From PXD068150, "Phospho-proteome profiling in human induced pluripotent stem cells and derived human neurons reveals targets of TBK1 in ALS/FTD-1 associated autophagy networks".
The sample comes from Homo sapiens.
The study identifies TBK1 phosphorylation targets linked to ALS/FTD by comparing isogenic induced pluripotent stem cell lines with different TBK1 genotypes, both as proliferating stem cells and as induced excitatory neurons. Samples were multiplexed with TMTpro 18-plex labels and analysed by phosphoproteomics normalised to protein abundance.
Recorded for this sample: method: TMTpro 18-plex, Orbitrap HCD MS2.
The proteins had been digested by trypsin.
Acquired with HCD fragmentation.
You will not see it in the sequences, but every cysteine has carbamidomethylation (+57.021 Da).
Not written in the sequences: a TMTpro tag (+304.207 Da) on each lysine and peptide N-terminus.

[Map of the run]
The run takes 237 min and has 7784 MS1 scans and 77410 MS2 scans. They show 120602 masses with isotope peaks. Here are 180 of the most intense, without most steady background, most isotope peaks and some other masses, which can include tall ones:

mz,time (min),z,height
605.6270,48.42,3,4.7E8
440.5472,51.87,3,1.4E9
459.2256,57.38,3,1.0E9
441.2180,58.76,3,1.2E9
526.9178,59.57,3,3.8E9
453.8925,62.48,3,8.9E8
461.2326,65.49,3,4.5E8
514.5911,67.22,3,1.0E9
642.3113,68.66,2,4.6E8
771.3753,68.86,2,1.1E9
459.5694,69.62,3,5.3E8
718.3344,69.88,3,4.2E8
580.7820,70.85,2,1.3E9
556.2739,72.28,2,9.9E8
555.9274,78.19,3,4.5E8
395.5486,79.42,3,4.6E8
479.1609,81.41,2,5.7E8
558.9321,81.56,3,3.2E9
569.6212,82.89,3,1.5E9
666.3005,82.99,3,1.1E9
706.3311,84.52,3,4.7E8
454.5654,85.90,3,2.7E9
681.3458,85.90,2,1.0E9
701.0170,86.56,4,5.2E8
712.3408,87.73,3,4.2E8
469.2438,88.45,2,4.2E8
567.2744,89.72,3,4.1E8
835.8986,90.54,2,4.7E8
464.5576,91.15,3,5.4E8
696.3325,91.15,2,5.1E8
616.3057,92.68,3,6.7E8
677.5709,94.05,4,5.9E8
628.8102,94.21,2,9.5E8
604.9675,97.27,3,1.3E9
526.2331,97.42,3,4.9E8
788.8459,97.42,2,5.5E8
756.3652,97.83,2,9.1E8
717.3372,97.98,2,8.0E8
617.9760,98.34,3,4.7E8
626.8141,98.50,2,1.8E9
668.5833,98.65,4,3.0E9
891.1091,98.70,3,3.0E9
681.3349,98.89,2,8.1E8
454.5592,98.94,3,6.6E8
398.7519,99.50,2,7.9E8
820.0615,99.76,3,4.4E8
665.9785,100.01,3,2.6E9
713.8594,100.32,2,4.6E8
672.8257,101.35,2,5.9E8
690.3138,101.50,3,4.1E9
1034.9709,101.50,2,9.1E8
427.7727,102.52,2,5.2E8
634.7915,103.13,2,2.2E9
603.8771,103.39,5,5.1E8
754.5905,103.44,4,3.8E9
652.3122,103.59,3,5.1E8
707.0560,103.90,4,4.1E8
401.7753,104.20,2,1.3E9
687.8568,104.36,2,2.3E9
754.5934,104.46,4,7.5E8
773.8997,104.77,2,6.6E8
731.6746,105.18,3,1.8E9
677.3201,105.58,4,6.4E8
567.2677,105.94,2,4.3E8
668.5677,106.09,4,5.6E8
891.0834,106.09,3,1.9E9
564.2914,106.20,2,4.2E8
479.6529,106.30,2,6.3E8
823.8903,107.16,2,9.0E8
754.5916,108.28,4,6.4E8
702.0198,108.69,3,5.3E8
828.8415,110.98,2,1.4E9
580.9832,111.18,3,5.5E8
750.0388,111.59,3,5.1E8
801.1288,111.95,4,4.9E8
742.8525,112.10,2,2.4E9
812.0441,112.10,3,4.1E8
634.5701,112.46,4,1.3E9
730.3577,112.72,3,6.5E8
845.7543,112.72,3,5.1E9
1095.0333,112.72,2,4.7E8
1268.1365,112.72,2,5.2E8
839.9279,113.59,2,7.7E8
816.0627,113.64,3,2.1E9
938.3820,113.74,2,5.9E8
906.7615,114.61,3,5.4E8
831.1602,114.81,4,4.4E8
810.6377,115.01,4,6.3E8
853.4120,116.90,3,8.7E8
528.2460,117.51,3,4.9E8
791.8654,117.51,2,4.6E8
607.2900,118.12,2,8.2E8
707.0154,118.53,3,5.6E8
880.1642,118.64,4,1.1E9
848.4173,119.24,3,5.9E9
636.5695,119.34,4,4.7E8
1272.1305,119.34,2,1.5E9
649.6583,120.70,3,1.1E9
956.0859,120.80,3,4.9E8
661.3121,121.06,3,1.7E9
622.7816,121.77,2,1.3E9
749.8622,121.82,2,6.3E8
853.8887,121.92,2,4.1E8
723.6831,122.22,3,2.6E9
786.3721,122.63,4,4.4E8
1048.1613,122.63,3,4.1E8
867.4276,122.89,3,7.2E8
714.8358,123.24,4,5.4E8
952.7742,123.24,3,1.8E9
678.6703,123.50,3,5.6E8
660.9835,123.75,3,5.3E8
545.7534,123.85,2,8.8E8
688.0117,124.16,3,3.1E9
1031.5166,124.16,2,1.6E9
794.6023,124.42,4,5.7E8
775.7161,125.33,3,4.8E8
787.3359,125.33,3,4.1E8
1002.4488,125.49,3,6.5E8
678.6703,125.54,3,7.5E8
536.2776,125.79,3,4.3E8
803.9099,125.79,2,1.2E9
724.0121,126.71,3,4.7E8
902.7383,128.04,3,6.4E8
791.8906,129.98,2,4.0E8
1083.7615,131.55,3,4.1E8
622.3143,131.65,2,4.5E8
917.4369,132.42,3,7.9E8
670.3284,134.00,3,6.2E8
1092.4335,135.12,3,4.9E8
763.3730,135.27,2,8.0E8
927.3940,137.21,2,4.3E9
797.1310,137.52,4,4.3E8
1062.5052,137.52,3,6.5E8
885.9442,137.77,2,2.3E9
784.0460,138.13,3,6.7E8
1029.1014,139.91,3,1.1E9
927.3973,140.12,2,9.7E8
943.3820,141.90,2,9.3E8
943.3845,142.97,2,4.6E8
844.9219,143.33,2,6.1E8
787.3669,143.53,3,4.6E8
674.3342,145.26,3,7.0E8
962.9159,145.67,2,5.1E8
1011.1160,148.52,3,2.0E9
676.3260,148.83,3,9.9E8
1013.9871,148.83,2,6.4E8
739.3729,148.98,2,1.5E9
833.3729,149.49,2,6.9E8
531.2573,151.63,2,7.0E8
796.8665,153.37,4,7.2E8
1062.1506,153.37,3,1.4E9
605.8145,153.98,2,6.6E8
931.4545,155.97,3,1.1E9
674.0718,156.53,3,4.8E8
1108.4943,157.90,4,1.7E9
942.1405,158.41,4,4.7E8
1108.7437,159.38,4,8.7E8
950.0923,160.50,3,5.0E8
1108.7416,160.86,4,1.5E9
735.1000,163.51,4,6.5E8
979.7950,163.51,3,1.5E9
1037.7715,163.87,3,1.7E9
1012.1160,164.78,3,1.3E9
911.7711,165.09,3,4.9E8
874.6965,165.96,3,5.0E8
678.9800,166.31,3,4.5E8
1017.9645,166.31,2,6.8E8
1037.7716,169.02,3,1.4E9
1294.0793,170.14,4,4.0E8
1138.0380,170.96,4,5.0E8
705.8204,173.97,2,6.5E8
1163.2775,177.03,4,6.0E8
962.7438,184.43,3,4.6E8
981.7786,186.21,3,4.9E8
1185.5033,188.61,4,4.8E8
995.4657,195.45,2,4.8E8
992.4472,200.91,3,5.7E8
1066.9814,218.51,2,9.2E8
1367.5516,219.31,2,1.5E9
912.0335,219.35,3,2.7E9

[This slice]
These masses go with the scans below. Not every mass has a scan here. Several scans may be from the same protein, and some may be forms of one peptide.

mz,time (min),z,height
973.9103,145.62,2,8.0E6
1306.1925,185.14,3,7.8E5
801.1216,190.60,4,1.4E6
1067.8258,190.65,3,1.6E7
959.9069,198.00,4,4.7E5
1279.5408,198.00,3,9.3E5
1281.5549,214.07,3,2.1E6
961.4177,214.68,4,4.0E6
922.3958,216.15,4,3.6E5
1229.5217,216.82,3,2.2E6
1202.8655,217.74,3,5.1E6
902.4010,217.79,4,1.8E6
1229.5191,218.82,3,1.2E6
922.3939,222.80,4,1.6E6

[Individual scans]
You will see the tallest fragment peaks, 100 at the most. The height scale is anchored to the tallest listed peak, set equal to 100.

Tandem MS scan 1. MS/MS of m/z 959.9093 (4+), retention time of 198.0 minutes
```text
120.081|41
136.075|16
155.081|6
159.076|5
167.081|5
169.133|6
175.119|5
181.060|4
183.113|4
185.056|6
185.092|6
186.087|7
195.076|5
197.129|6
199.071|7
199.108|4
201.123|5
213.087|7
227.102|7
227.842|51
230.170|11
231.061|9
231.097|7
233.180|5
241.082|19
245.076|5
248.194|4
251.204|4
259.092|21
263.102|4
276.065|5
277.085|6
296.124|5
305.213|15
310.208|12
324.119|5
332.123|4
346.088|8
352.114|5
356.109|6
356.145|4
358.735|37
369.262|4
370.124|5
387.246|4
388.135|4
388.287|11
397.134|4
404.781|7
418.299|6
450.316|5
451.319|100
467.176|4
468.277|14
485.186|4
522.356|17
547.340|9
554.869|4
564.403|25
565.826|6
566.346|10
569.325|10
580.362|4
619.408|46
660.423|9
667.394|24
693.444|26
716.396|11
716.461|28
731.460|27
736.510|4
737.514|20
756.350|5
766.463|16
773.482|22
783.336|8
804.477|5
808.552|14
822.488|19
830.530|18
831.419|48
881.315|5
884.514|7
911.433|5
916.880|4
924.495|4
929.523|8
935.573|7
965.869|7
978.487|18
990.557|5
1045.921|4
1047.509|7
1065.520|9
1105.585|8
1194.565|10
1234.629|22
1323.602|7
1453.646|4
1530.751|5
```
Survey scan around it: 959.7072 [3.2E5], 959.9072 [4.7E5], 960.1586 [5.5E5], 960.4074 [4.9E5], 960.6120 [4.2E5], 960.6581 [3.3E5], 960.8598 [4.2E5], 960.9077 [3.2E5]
Identified fragments: 451.319: y1, 564.403: y2, 693.444: y3, 822.488: y4, 935.573: y5, 468.277: b1, 569.325: b2, 716.396: b3, 831.419: b4, 978.487: b5, 1065.520: b6, 1194.565: b7, 1323.602: b8, 804.477: y4-H2O, 1047.509: b6-H2O, 346.088: internal DDD, 370.124: internal EEE-H2O, 388.135: internal EEE, 120.081: imm F, 136.075: imm Y, 305.213: cleaved tag
Potential peptides:
1) YTFDFSEEEDDDADDDDDDNNDLEELK | 99%

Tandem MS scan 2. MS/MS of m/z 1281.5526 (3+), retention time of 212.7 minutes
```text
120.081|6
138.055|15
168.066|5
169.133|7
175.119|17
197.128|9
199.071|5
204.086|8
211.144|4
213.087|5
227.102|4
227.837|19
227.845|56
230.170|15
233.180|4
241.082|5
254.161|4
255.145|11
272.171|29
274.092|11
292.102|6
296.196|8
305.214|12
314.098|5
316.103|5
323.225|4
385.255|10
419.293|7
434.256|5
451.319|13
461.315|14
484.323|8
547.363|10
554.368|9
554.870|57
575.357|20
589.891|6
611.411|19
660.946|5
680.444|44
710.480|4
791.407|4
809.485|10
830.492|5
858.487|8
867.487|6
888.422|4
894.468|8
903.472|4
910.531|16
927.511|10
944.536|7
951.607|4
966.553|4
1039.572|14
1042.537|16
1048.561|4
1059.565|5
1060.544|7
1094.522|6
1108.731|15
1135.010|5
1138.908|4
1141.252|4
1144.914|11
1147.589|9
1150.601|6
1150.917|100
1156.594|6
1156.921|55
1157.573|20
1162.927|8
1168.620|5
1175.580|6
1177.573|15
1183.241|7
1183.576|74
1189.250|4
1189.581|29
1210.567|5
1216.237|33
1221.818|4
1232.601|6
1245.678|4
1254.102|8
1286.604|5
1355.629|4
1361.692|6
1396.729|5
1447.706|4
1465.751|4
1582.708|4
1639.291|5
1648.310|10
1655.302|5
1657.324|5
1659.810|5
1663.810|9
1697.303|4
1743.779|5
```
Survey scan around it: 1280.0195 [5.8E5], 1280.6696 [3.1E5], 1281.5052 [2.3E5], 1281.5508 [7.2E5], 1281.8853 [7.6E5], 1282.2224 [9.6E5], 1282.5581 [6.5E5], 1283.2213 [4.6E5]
Identified fragments: 175.119: y1, 272.171: y2, 385.255: y3, 484.323: y4, 680.444: y6, 809.485: y7, 910.531: y8, 1039.572: y9, 1168.620: y10, 1396.729: y12, 461.315: b1, 575.357: b2, 858.487: b4, 254.161: y2-H2O, 255.145: y2-NH3, 1150.601: y10-H2O, 1465.751: y13-H3PO4, 927.511: b5-H3PO4, 1042.537: b6-H3PO4, 1157.573: b7-H3PO4, 1286.604: b8-H3PO4, 547.363: a2, 830.492: a4, 296.196: internal PVV, 305.214: cleaved tag
Potential peptides:
1) RNPWS(ph)DDES(ph)KS(ph)ES(ph)DLEETEPVVIPR | 55%
2) another sequence or form | 45%

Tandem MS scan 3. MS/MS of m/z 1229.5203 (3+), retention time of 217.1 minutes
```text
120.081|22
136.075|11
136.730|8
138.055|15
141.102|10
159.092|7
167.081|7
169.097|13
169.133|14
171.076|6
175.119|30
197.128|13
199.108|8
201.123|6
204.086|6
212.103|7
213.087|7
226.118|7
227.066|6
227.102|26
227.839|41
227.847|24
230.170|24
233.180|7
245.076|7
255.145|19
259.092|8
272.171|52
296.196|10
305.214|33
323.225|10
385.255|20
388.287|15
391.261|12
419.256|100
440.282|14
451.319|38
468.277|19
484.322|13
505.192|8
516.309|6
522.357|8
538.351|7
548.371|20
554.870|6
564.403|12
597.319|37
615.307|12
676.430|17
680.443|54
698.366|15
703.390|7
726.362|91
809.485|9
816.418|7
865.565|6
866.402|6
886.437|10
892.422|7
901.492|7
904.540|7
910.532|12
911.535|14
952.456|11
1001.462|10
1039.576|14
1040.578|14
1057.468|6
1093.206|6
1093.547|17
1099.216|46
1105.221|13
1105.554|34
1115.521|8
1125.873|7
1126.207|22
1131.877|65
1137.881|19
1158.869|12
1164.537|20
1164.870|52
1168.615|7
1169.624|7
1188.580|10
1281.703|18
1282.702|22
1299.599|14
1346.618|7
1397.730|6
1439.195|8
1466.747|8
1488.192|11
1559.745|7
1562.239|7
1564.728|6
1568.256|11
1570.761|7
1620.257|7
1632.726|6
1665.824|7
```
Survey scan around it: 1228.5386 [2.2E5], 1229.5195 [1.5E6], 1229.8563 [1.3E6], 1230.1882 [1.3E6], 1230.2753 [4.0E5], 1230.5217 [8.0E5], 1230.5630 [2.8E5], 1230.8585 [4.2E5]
Identified fragments: 175.119: y1, 272.171: y2, 385.255: y3, 484.322: y4, 680.443: y6, 809.485: y7, 910.532: y8, 1039.576: y9, 1168.615: y10, 1281.703: y11, 419.256: b1, 516.309: b2, 255.145: y2-NH3, 886.437: b5-H3PO4, 1001.462: b6-H3PO4, 391.261: a1, 296.196: internal PVV, 159.092: imm W, 305.214: cleaved tag, 911.535: y8 13C, 1040.578: y9 13C, 1169.624: y10 13C, 1282.702: y11 13C
Potential peptides:
1) NPWS(ph)DDES(ph)KS(ph)ES(ph)DLEETEPVVIPR | 95%

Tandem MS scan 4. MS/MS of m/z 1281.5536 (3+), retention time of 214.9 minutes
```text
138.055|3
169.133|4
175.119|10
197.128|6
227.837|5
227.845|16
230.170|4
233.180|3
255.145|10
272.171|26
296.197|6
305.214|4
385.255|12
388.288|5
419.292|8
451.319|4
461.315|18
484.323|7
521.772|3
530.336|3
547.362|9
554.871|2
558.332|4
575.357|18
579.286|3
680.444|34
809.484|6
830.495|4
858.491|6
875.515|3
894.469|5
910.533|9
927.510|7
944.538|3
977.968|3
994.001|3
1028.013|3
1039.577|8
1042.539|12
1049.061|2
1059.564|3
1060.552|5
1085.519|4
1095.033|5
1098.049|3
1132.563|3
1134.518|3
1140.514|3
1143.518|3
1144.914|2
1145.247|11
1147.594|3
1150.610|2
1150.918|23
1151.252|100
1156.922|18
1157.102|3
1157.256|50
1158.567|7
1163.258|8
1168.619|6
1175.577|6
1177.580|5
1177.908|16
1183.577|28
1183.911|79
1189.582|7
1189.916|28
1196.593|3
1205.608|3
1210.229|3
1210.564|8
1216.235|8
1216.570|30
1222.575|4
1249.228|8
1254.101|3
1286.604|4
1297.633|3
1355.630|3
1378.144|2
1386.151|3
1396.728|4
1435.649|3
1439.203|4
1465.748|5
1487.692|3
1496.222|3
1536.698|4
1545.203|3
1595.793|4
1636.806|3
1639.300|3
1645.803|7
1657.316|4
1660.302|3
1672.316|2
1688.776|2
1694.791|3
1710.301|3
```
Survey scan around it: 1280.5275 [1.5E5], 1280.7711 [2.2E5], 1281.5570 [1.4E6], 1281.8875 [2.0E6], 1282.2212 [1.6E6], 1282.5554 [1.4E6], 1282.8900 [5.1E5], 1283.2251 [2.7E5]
Compared with scan 3, this peptide measures about 156.10 Da heavier. The peaks in common include that scan's y2, y3, y4, y6, y7, y8, y9 and y10. Shifted by that mass: that scan's b1 to 575.357 (b2 here).
Identified fragments: 175.119: y1, 272.171: y2, 385.255: y3, 484.323: y4, 680.444: y6, 809.484: y7, 910.533: y8, 1039.577: y9, 1168.619: y10, 1396.728: y12, 461.315: b1, 575.357: b2, 858.491: b4, 1140.514: b6, 255.145: y2-NH3, 1150.610: y10-H2O, 1465.748: y13-H3PO4, 558.332: b2-NH3, 927.510: b5-H3PO4, 1042.539: b6-H3PO4, 521.772: b6-H3PO4^2, 579.286: b7-H3PO4^2, 1286.604: b8-H3PO4, 547.362: a2, 830.495: a4, 296.197: internal PVV, 305.214: cleaved tag
Potential peptides:
1) RNPWS(ph)DDES(ph)KS(ph)ES(ph)DLEETEPVVIPR | 95%

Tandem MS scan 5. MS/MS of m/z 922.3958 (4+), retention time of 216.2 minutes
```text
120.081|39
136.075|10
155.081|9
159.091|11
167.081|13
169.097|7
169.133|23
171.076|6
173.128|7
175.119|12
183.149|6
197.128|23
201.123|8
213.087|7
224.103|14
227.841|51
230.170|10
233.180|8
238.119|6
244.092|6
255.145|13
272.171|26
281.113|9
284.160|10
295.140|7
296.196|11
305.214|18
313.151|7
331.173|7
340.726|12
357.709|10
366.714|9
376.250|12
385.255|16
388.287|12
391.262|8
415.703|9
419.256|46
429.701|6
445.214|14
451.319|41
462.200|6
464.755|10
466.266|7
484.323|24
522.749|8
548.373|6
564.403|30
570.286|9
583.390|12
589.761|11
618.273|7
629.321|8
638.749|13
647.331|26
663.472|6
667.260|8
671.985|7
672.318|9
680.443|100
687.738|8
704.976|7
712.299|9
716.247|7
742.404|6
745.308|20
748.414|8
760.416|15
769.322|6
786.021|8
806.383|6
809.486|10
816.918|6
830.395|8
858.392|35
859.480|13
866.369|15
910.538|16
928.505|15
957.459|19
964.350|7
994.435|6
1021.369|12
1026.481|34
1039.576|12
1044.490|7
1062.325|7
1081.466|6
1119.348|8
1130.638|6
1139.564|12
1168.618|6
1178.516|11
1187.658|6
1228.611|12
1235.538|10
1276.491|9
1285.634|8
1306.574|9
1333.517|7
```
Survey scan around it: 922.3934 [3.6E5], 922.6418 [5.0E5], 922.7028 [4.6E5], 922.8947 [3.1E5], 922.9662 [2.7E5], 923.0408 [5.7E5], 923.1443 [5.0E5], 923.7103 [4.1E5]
Same neutral mass as scan 3, at another charge. Shared peaks include that scan's y2, y3, y4, y6, y7, y8, y9 and y10.
Identified fragments: 175.119: y1, 272.171: y2, 385.255: y3, 484.323: y4, 583.390: y5, 680.443: y6, 340.726: y6^2, 809.486: y7, 910.538: y8, 1039.576: y9, 1168.618: y10, 419.256: b1, 255.145: y2-NH3, 391.262: a1, 296.196: internal PVV, 159.091: imm W, 305.214: cleaved tag
Potential peptides:
1) NPWS(ph)DDES(ph)KS(ph)ES(ph)DLEETEPVVIPR | 80%
2) another sequence or form | 20%

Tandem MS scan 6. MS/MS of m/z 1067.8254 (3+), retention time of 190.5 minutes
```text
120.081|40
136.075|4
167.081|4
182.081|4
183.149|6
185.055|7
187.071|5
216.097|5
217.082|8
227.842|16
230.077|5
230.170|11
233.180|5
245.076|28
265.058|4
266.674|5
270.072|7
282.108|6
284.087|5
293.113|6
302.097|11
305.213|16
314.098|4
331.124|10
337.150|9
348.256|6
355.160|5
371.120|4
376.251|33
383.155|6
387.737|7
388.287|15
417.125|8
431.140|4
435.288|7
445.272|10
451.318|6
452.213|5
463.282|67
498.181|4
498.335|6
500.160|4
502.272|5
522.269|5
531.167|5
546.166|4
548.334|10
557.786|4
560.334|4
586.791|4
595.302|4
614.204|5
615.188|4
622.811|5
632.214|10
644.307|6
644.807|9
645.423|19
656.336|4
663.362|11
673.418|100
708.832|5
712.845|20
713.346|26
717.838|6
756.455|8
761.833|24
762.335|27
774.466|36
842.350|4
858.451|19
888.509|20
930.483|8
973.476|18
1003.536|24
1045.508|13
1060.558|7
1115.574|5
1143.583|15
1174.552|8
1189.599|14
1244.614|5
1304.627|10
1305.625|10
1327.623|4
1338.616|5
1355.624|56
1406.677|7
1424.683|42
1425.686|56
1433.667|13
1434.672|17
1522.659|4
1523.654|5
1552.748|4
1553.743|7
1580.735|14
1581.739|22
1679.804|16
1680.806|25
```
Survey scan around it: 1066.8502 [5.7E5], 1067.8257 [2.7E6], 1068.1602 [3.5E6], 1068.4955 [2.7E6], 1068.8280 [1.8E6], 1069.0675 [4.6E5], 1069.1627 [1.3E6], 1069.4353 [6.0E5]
Identified fragments: 182.081: y1, 858.451: y4, 973.476: y5, 1143.583: y7, 1522.659: y10, 761.833: y10^2, 376.251: b1, 463.282: b2, 560.334: b3, 673.418: b4, 774.466: b5, 888.509: b6, 1003.536: b7, 1060.558: b8, 1189.599: b9, 1304.627: b10, 1433.667: b11, 1580.735: b12, 1679.804: b13, 293.113: y2-H2O, 1327.623: y9-H3PO4, 1424.683: y10-H3PO4, 712.845: y10-H3PO4^2, 445.272: b2-H2O, 756.455: b5-H2O, 348.256: a1, 435.288: a2, 645.423: a4, 1552.748: a12, 187.071: internal GE, 216.097: internal TN, 217.082: internal ED-CO, 230.077: internal ND, 245.076: internal ED, 265.058: internal PS(ph), 284.087: internal DGE-H2O, 302.097: internal DGE, 331.124: internal TND, 417.125: internal DGED, 431.140: internal GEDE, 548.334: internal DK, 663.362: internal DKD, 120.081: imm F, 136.075: imm Y, 305.213: cleaved tag, 713.346: y10-H3PO4^2 13C, 762.335: y10^2 13C, 1305.625: b10 13C, 1425.686: y10-H3PO4 13C, 1434.672: b11 13C, 1523.654: y10 13C, 1553.743: a12 13C, 1581.739: b12 13C, 1680.806: b13 13C
Potential peptides:
1) ASPITNDGEDEFVPS(ph)DGLDKDEY | 99%

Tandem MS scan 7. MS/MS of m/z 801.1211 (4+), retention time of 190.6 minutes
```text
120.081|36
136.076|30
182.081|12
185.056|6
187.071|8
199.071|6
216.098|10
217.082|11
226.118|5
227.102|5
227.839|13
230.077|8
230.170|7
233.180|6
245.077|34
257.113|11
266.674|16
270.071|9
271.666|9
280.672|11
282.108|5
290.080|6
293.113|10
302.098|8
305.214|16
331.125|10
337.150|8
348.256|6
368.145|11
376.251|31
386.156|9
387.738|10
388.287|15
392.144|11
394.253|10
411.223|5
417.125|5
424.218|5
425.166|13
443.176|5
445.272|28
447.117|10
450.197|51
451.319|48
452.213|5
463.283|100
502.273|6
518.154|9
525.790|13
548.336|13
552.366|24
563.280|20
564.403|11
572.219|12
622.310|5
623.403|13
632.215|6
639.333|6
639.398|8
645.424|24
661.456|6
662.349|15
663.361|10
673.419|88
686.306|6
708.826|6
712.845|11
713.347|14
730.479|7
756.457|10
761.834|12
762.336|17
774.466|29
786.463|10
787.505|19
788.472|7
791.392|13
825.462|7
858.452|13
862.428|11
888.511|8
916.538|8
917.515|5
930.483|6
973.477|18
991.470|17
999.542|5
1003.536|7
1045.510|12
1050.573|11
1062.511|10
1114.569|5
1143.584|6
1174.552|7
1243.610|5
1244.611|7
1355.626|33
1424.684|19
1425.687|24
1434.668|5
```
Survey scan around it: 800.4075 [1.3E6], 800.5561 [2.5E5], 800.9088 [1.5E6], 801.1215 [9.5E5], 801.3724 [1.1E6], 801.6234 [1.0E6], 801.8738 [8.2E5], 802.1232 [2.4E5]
Same neutral mass as scan 6, in a different charge state and at about the same time. Shared peaks include scan 6's b5, b6, b7, y1, y4, y5, y7 and y10^2.
Identified fragments: 182.081: y1, 858.452: y4, 973.477: y5, 1143.584: y7, 761.834: y10^2, 376.251: b1, 463.283: b2, 673.419: b4, 774.466: b5, 888.511: b6, 1003.536: b7, 293.113: y2-H2O, 1424.684: y10-H3PO4, 712.845: y10-H3PO4^2, 445.272: b2-H2O, 756.457: b5-H2O, 348.256: a1, 645.424: a4, 302.098: internal DGE, 331.125: internal TND, 392.144: internal DEF, 417.125: internal DGED, 663.361: internal DKD, 120.081: imm F, 136.076: imm Y, 305.214: cleaved tag, 713.347: y10-H3PO4^2 13C, 762.336: y10^2 13C, 1425.687: y10-H3PO4 13C
Potential peptides:
1) ASPITNDGEDEFVPS(ph)DGLDKDEY | 99%

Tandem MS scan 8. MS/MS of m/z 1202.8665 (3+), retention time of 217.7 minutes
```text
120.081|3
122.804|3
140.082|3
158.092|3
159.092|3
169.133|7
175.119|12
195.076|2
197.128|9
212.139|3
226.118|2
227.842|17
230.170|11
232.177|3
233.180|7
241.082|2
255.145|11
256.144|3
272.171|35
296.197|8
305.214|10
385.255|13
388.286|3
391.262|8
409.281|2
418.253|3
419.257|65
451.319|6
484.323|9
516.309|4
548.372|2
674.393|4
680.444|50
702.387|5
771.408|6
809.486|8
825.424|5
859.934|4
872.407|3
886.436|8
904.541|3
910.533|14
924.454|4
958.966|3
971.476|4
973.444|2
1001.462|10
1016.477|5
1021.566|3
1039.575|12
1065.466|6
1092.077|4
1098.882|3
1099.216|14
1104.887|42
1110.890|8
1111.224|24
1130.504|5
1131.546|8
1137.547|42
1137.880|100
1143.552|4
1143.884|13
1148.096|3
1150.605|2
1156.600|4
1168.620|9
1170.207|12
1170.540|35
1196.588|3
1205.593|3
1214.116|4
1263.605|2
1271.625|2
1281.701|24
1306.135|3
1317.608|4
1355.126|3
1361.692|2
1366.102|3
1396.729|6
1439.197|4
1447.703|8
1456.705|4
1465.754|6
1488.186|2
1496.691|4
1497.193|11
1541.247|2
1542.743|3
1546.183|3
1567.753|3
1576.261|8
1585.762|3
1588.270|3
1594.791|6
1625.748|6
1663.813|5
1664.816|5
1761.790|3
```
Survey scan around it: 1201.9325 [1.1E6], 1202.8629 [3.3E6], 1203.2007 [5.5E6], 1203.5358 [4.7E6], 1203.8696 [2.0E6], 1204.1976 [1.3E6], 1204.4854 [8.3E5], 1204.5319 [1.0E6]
Against scan 3, this peptide measures about 79.96 Da lighter. Recurring here: that scan's y3, y4, y6, y7, y8, y9, y10 and y11.
Identified fragments: 175.119: y1, 272.171: y2, 385.255: y3, 484.323: y4, 680.444: y6, 809.486: y7, 910.533: y8, 1039.575: y9, 1168.620: y10, 1281.701: y11, 1396.729: y12, 419.257: b1, 516.309: b2, 702.387: b3, 158.092: y1-NH3, 255.145: y2-NH3, 1021.566: y9-H2O, 1150.605: y10-H2O, 1465.754: y13-H3PO4, 1594.791: y14-H3PO4, 1761.790: y15-H3PO4, 1205.593: y18-H3PO4^2, 771.408: b4-H3PO4, 886.436: b5-H3PO4, 1001.462: b6-H3PO4, 1130.504: b7-H3PO4, 825.424: b9-H3PO4^2, 973.444: b11-H3PO4^2, 391.262: a1, 674.393: a3, 1170.207: prec-H3PO4^3, 169.133: internal PV-CO, 197.128: internal PV, 296.197: internal PVV, 409.281: internal PVVI, 159.092: imm W, 305.214: cleaved tag, 1170.540: prec-H3PO4^3 13C
Potential peptides:
1) NPWS(ph)DDESKS(ph)ES(ph)DLEETEPVVIPR | 95%

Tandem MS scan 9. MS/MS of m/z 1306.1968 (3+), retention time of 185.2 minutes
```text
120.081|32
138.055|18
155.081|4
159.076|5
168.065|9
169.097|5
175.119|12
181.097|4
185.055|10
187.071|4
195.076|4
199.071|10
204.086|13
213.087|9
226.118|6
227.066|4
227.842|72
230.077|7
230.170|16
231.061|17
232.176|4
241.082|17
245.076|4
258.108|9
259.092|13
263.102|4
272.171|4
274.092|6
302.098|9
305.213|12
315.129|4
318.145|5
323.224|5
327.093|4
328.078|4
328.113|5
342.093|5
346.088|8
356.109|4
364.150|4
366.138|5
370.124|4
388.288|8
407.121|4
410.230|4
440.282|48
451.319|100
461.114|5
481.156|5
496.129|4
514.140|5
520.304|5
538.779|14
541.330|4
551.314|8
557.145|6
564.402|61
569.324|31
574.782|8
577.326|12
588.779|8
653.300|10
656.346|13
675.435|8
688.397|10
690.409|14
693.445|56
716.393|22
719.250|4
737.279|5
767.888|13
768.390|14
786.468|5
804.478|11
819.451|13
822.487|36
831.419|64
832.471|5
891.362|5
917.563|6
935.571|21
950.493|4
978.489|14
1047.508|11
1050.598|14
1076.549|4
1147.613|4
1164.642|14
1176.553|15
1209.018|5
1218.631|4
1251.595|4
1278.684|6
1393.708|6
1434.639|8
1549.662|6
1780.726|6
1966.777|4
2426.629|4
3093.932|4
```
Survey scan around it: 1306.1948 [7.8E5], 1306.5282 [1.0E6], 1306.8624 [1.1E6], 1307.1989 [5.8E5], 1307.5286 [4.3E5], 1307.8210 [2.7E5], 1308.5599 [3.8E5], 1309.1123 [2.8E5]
Relative to scan 1, this peptide measures about 79.96 Da heavier. The peaks in common include that scan's b3, b4, b5, y1, y2, y3, y4 and y5.
Identified fragments: 451.319: y1, 564.402: y2, 693.445: y3, 822.487: y4, 935.571: y5, 1050.598: y6, 1164.642: y7, 1278.684: y8, 1393.708: y9, 569.324: b2, 716.393: b3, 831.419: b4, 978.489: b5, 675.435: y3-H2O, 804.478: y4-H2O, 917.563: y5-H2O, 1147.613: y7-NH3, 551.314: b2-H2O, 1047.508: b6-H3PO4, 1176.553: b7-H3PO4, 1434.639: b9-H3PO4, 1549.662: b10-H3PO4, 440.282: a1, 541.330: a2, 688.397: a3, 950.493: a5, 159.076: internal DA-CO, 187.071: internal DA, 227.066: internal ED-H2O, 230.077: internal DN, 231.061: internal DD, 241.082: internal EE-H2O, 245.076: internal ED, 259.092: internal EE, 263.102: internal FD, 302.098: internal DDA, 346.088: internal DDD, 364.150: internal TFD, 461.114: internal DDDD, 120.081: imm F, 305.213: cleaved tag
Potential peptides:
1) YTFDFS(ph)EEEDDDADDDDDDNNDLEELK | 99%

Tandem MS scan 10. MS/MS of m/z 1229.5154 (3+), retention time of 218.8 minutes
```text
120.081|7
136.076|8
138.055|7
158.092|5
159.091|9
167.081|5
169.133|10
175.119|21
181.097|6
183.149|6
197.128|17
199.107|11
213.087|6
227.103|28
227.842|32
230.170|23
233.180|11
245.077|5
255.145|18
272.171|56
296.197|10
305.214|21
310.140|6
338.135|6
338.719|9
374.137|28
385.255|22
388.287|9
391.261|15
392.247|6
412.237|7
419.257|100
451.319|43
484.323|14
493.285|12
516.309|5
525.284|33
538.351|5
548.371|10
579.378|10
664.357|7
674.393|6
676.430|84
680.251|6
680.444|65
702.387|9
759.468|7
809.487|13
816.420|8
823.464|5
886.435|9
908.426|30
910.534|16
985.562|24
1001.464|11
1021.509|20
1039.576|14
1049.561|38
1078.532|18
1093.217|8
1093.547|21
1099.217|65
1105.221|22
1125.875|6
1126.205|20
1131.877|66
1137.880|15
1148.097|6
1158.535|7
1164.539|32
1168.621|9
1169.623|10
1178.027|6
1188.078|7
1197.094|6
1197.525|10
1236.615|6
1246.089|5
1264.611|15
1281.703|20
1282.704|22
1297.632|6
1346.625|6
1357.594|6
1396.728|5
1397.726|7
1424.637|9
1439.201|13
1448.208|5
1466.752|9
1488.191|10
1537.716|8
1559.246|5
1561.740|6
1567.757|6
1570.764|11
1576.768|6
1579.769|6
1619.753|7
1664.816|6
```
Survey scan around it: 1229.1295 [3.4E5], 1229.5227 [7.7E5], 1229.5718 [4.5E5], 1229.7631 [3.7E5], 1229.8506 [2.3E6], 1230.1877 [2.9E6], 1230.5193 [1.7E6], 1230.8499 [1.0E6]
The same precursor as scan 3, but 2 min later. Recurring here: scan 3's y3, y4, y6, y7, y8, y9, y10 and y11.
Identified fragments: 175.119: y1, 272.171: y2, 385.255: y3, 484.323: y4, 680.444: y6, 809.487: y7, 910.534: y8, 1039.576: y9, 1168.621: y10, 1281.703: y11, 1396.728: y12, 419.257: b1, 516.309: b2, 702.387: b3, 158.092: y1-NH3, 255.145: y2-NH3, 886.435: b5-H3PO4, 1001.464: b6-H3PO4, 391.261: a1, 674.393: a3, 296.197: internal PVV, 159.091: imm W, 305.214: cleaved tag, 1169.623: y10 13C, 1282.704: y11 13C, 1397.726: y12 13C
Potential peptides:
1) NPWS(ph)DDES(ph)KS(ph)ES(ph)DLEETEPVVIPR | 95%

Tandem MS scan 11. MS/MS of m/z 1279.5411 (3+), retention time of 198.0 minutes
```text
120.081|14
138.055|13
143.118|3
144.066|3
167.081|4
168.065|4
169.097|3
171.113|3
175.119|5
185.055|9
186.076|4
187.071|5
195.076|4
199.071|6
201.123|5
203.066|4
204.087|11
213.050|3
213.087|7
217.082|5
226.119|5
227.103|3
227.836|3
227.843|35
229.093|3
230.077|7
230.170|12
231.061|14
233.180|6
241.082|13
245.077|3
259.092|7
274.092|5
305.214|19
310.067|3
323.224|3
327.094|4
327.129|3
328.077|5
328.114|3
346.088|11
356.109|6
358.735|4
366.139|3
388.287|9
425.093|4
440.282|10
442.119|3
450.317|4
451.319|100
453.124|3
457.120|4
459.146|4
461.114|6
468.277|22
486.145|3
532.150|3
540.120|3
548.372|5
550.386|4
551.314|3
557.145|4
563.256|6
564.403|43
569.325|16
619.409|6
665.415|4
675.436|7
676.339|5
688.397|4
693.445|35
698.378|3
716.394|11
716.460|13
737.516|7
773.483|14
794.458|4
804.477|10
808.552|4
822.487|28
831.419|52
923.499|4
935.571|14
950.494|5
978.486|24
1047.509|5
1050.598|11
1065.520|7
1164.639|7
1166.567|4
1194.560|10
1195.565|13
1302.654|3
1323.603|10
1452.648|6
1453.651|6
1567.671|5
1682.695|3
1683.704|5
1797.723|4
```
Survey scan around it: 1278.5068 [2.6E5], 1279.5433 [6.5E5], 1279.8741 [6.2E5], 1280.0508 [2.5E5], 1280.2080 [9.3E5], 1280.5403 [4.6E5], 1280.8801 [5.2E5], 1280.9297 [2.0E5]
Same neutral mass as scan 1, in a different charge state and at about the same time. The peaks in common include scan 1's b6, b7, b8, y1, y2, y3, y4 and y5.
Identified fragments: 451.319: y1, 564.403: y2, 693.445: y3, 822.487: y4, 935.571: y5, 1050.598: y6, 1164.639: y7, 468.277: b1, 569.325: b2, 716.394: b3, 831.419: b4, 978.486: b5, 1065.520: b6, 1194.560: b7, 1323.603: b8, 1452.648: b9, 1567.671: b10, 1682.695: b11, 1797.723: b12, 675.436: y3-H2O, 804.477: y4-H2O, 551.314: b2-H2O, 698.378: b3-H2O, 1047.509: b6-H2O, 440.282: a1, 688.397: a3, 950.494: a5, 1166.567: a7, 187.071: internal DA, 199.071: internal SE-H2O, 203.066: internal DD-CO, 217.082: internal SE, 229.093: internal NN, 230.077: internal DN, 231.061: internal DD, 241.082: internal EE-H2O, 245.077: internal ED, 259.092: internal EE, 346.088: internal DDD, 459.146: internal DDNN, 461.114: internal DDDD, 120.081: imm F, 305.214: cleaved tag, 1195.565: b7 13C, 1453.651: b9 13C, 1683.704: b11 13C
Potential peptides:
1) YTFDFSEEEDDDADDDDDDNNDLEELK | 99%

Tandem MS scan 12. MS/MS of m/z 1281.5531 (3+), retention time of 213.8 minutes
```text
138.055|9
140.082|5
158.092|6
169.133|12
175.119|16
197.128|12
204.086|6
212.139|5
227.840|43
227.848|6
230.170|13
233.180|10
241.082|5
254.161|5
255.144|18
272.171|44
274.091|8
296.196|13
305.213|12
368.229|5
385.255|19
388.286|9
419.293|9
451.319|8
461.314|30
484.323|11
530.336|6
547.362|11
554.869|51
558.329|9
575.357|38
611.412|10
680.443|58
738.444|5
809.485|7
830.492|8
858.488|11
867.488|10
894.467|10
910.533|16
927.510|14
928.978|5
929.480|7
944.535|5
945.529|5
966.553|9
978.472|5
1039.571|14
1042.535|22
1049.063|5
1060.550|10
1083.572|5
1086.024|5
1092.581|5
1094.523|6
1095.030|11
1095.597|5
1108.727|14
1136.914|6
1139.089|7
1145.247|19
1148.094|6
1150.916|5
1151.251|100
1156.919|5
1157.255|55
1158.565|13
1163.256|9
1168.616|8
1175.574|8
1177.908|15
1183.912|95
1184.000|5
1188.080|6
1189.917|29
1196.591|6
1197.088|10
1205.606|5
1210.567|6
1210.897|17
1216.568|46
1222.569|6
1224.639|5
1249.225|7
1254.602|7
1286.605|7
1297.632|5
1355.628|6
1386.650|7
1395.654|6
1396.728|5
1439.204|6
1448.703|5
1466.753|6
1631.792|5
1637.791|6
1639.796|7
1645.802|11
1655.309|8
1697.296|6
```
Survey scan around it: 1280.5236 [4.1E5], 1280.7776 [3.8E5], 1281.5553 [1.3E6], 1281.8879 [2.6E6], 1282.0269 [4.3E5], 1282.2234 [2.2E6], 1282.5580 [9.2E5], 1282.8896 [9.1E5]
Identified fragments: no assignments
Potential peptides: no reliable match

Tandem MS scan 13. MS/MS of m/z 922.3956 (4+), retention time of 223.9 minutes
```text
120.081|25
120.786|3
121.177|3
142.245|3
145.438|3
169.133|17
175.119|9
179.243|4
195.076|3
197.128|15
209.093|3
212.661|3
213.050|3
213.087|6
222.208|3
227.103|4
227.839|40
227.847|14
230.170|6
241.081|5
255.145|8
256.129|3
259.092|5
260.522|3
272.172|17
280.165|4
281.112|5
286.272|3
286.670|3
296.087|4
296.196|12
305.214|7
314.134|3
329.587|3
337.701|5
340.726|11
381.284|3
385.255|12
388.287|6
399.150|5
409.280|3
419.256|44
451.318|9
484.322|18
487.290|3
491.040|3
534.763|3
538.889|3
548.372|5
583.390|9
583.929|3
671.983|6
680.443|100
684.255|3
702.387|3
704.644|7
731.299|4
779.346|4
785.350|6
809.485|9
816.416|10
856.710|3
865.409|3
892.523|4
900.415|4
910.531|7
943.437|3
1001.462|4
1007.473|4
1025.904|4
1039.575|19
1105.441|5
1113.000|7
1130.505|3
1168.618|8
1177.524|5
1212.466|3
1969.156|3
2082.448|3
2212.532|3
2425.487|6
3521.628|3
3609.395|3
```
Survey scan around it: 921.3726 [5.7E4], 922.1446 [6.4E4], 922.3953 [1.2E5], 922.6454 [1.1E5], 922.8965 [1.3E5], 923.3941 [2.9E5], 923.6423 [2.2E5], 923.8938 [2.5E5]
Same neutral mass as scan 3, at another charge, but 7 min later. Recurring here: that scan's y2, y3, y4, y6, y7, y8, y9 and y10.
Identified fragments: 175.119: y1, 272.172: y2, 385.255: y3, 484.322: y4, 583.390: y5, 680.443: y6, 340.726: y6^2, 809.485: y7, 910.531: y8, 1039.575: y9, 1168.618: y10, 419.256: b1, 702.387: b3, 255.145: y2-NH3, 892.523: y8-H2O, 1001.462: b6-H3PO4, 1130.505: b7-H3PO4, 865.409: b9-H3PO4^2, 169.133: internal PV-CO, 197.128: internal PV, 209.093: internal EP-H2O, 227.103: internal EP, 241.081: internal EE-H2O, 259.092: internal EE, 296.196: internal PVV, 409.280: internal PVVI, 305.214: cleaved tag
Potential peptides:
1) NPWS(ph)DDES(ph)KS(ph)ES(ph)DLEETEPVVIPR | 95%

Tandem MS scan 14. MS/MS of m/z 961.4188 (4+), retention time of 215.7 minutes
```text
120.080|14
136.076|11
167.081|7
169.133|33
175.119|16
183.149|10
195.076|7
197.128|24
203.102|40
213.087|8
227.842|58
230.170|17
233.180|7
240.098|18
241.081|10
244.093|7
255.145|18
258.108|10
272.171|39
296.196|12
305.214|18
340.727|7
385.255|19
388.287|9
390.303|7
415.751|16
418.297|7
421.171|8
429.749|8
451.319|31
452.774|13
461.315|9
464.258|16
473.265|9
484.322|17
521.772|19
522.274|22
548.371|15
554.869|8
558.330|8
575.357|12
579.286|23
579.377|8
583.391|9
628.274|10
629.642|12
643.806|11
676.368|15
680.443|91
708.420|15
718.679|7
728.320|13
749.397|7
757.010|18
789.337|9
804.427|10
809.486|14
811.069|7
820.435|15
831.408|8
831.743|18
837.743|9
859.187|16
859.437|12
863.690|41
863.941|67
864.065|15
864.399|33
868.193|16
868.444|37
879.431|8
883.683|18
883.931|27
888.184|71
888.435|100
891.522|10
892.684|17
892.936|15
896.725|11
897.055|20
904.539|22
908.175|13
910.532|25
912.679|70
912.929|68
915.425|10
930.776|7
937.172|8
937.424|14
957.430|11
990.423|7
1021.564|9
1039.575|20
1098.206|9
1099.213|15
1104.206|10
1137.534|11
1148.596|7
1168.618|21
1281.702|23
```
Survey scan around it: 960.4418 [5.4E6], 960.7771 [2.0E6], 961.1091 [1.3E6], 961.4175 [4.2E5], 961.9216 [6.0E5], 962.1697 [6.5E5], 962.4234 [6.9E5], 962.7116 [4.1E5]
The same neutral mass as scan 4, in a different charge state. Shared peaks include that scan's y2, y3, y4, y6, y7, y8, y9 and y10.
Identified fragments: 175.119: y1, 272.171: y2, 385.255: y3, 484.322: y4, 583.391: y5, 680.443: y6, 340.727: y6^2, 809.486: y7, 910.532: y8, 1039.575: y9, 1168.618: y10, 1281.702: y11, 461.315: b1, 575.357: b2, 429.749: b4^2, 628.274: b7^2, 255.145: y2-NH3, 1021.564: y9-H2O, 1137.534: y16-H2O^2, 558.330: b2-NH3, 464.258: b5-H3PO4^2, 521.772: b6-H3PO4^2, 579.286: b7-H3PO4^2, 643.806: b8-H3PO4^2, 296.196: internal PVV, 305.214: cleaved tag, 522.274: b6-H3PO4^2 13C
Potential peptides:
1) RNPWS(ph)DDES(ph)KS(ph)ES(ph)DLEETEPVVIPR | 98%

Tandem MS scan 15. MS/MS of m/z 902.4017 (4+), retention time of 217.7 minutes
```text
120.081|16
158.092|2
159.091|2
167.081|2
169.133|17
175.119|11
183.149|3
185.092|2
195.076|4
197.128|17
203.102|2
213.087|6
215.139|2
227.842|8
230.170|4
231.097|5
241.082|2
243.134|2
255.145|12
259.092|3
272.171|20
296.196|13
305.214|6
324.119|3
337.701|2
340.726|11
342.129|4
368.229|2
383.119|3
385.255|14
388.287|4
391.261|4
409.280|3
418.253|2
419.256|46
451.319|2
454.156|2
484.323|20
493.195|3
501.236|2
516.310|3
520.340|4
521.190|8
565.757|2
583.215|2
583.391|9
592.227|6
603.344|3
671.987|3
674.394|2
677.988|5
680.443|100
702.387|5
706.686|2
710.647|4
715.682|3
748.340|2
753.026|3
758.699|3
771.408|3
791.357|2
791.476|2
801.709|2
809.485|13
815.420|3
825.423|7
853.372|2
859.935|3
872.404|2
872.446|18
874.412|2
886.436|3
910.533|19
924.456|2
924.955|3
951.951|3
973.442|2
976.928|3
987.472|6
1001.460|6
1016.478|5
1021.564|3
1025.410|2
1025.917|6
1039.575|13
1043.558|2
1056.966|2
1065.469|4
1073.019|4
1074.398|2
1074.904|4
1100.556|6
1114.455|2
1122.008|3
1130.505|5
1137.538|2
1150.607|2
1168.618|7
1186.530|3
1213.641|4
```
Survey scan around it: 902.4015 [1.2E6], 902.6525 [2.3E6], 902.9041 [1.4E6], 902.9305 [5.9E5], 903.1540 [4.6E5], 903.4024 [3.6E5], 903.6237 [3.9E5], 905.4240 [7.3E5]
The same neutral mass as scan 8, in a different charge state and at about the same time. Shared peaks include that scan's y2, y3, y4, y6, y7, y8, y9 and y10.
Identified fragments: 175.119: y1, 272.171: y2, 385.255: y3, 484.323: y4, 583.391: y5, 680.443: y6, 340.726: y6^2, 809.485: y7, 910.533: y8, 1039.575: y9, 1168.618: y10, 419.256: b1, 516.310: b2, 702.387: b3, 874.412: b9^2, 158.092: y1-NH3, 255.145: y2-NH3, 368.229: y3-NH3, 791.476: y7-H2O, 1021.564: y9-H2O, 1150.607: y10-H2O, 1137.538: y16-H2O^2, 771.408: b4-H3PO4, 886.436: b5-H3PO4, 1001.460: b6-H3PO4, 1130.505: b7-H3PO4, 825.423: b9-H3PO4^2, 973.442: b11-H3PO4^2, 1114.455: b13-H3PO4^2, 391.261: a1, 674.394: a3, 169.133: internal PV-CO, 197.128: internal PV, 203.102: internal ET-CO, 213.087: internal ET-H2O, 215.139: internal LE-CO, 231.097: internal ET, 241.082: internal EE-H2O, 243.134: internal LE, 259.092: internal EE, 296.196: internal PVV, 409.280: internal PVVI, 520.340: internal SK, 159.091: imm W, 305.214: cleaved tag
Potential peptides:
1) NPWS(ph)DDESKS(ph)ES(ph)DLEETEPVVIPR | 90%

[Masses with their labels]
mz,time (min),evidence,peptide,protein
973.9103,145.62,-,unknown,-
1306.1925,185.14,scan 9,YTFDFS(ph)EEEDDDADDDDDDNNDLEELK,TOP2B
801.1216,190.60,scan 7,ASPITNDGEDEFVPS(ph)DGLDKDEY,TOP2B
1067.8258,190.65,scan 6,ASPITNDGEDEFVPS(ph)DGLDKDEY,TOP2B
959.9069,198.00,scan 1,YTFDFSEEEDDDADDDDDDNNDLEELK,TOP2B
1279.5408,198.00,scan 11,YTFDFSEEEDDDADDDDDDNNDLEELK,TOP2B
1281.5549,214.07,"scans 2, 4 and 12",RNPWS(ph)DDES(ph)KS(ph)ES(ph)DLEETEPVVIPR,TOP2B
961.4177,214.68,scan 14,RNPWS(ph)DDES(ph)KS(ph)ES(ph)DLEETEPVVIPR,TOP2B
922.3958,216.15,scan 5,NPWS(ph)DDES(ph)KS(ph)ES(ph)DLEETEPVVIPR (uncertain),"TOP2B, if the peptide is right"
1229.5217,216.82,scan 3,NPWS(ph)DDES(ph)KS(ph)ES(ph)DLEETEPVVIPR,TOP2B
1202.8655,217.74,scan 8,NPWS(ph)DDESKS(ph)ES(ph)DLEETEPVVIPR,TOP2B
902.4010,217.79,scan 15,NPWS(ph)DDESKS(ph)ES(ph)DLEETEPVVIPR,TOP2B
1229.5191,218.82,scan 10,NPWS(ph)DDES(ph)KS(ph)ES(ph)DLEETEPVVIPR,TOP2B
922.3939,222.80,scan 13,NPWS(ph)DDES(ph)KS(ph)ES(ph)DLEETEPVVIPR,TOP2B

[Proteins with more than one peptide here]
- Scans 1, 3, 4, 6, 7, 8, 9, 10, 11, 13, 14 and 15: 4 peptides of DNA topoisomerase 2-beta (TOP2B, Q02880). These scans cover residues 1332-1356, 1370-1396 and 1399-1421 of its 1626 residues. Scans 2 and 5 may belong here too.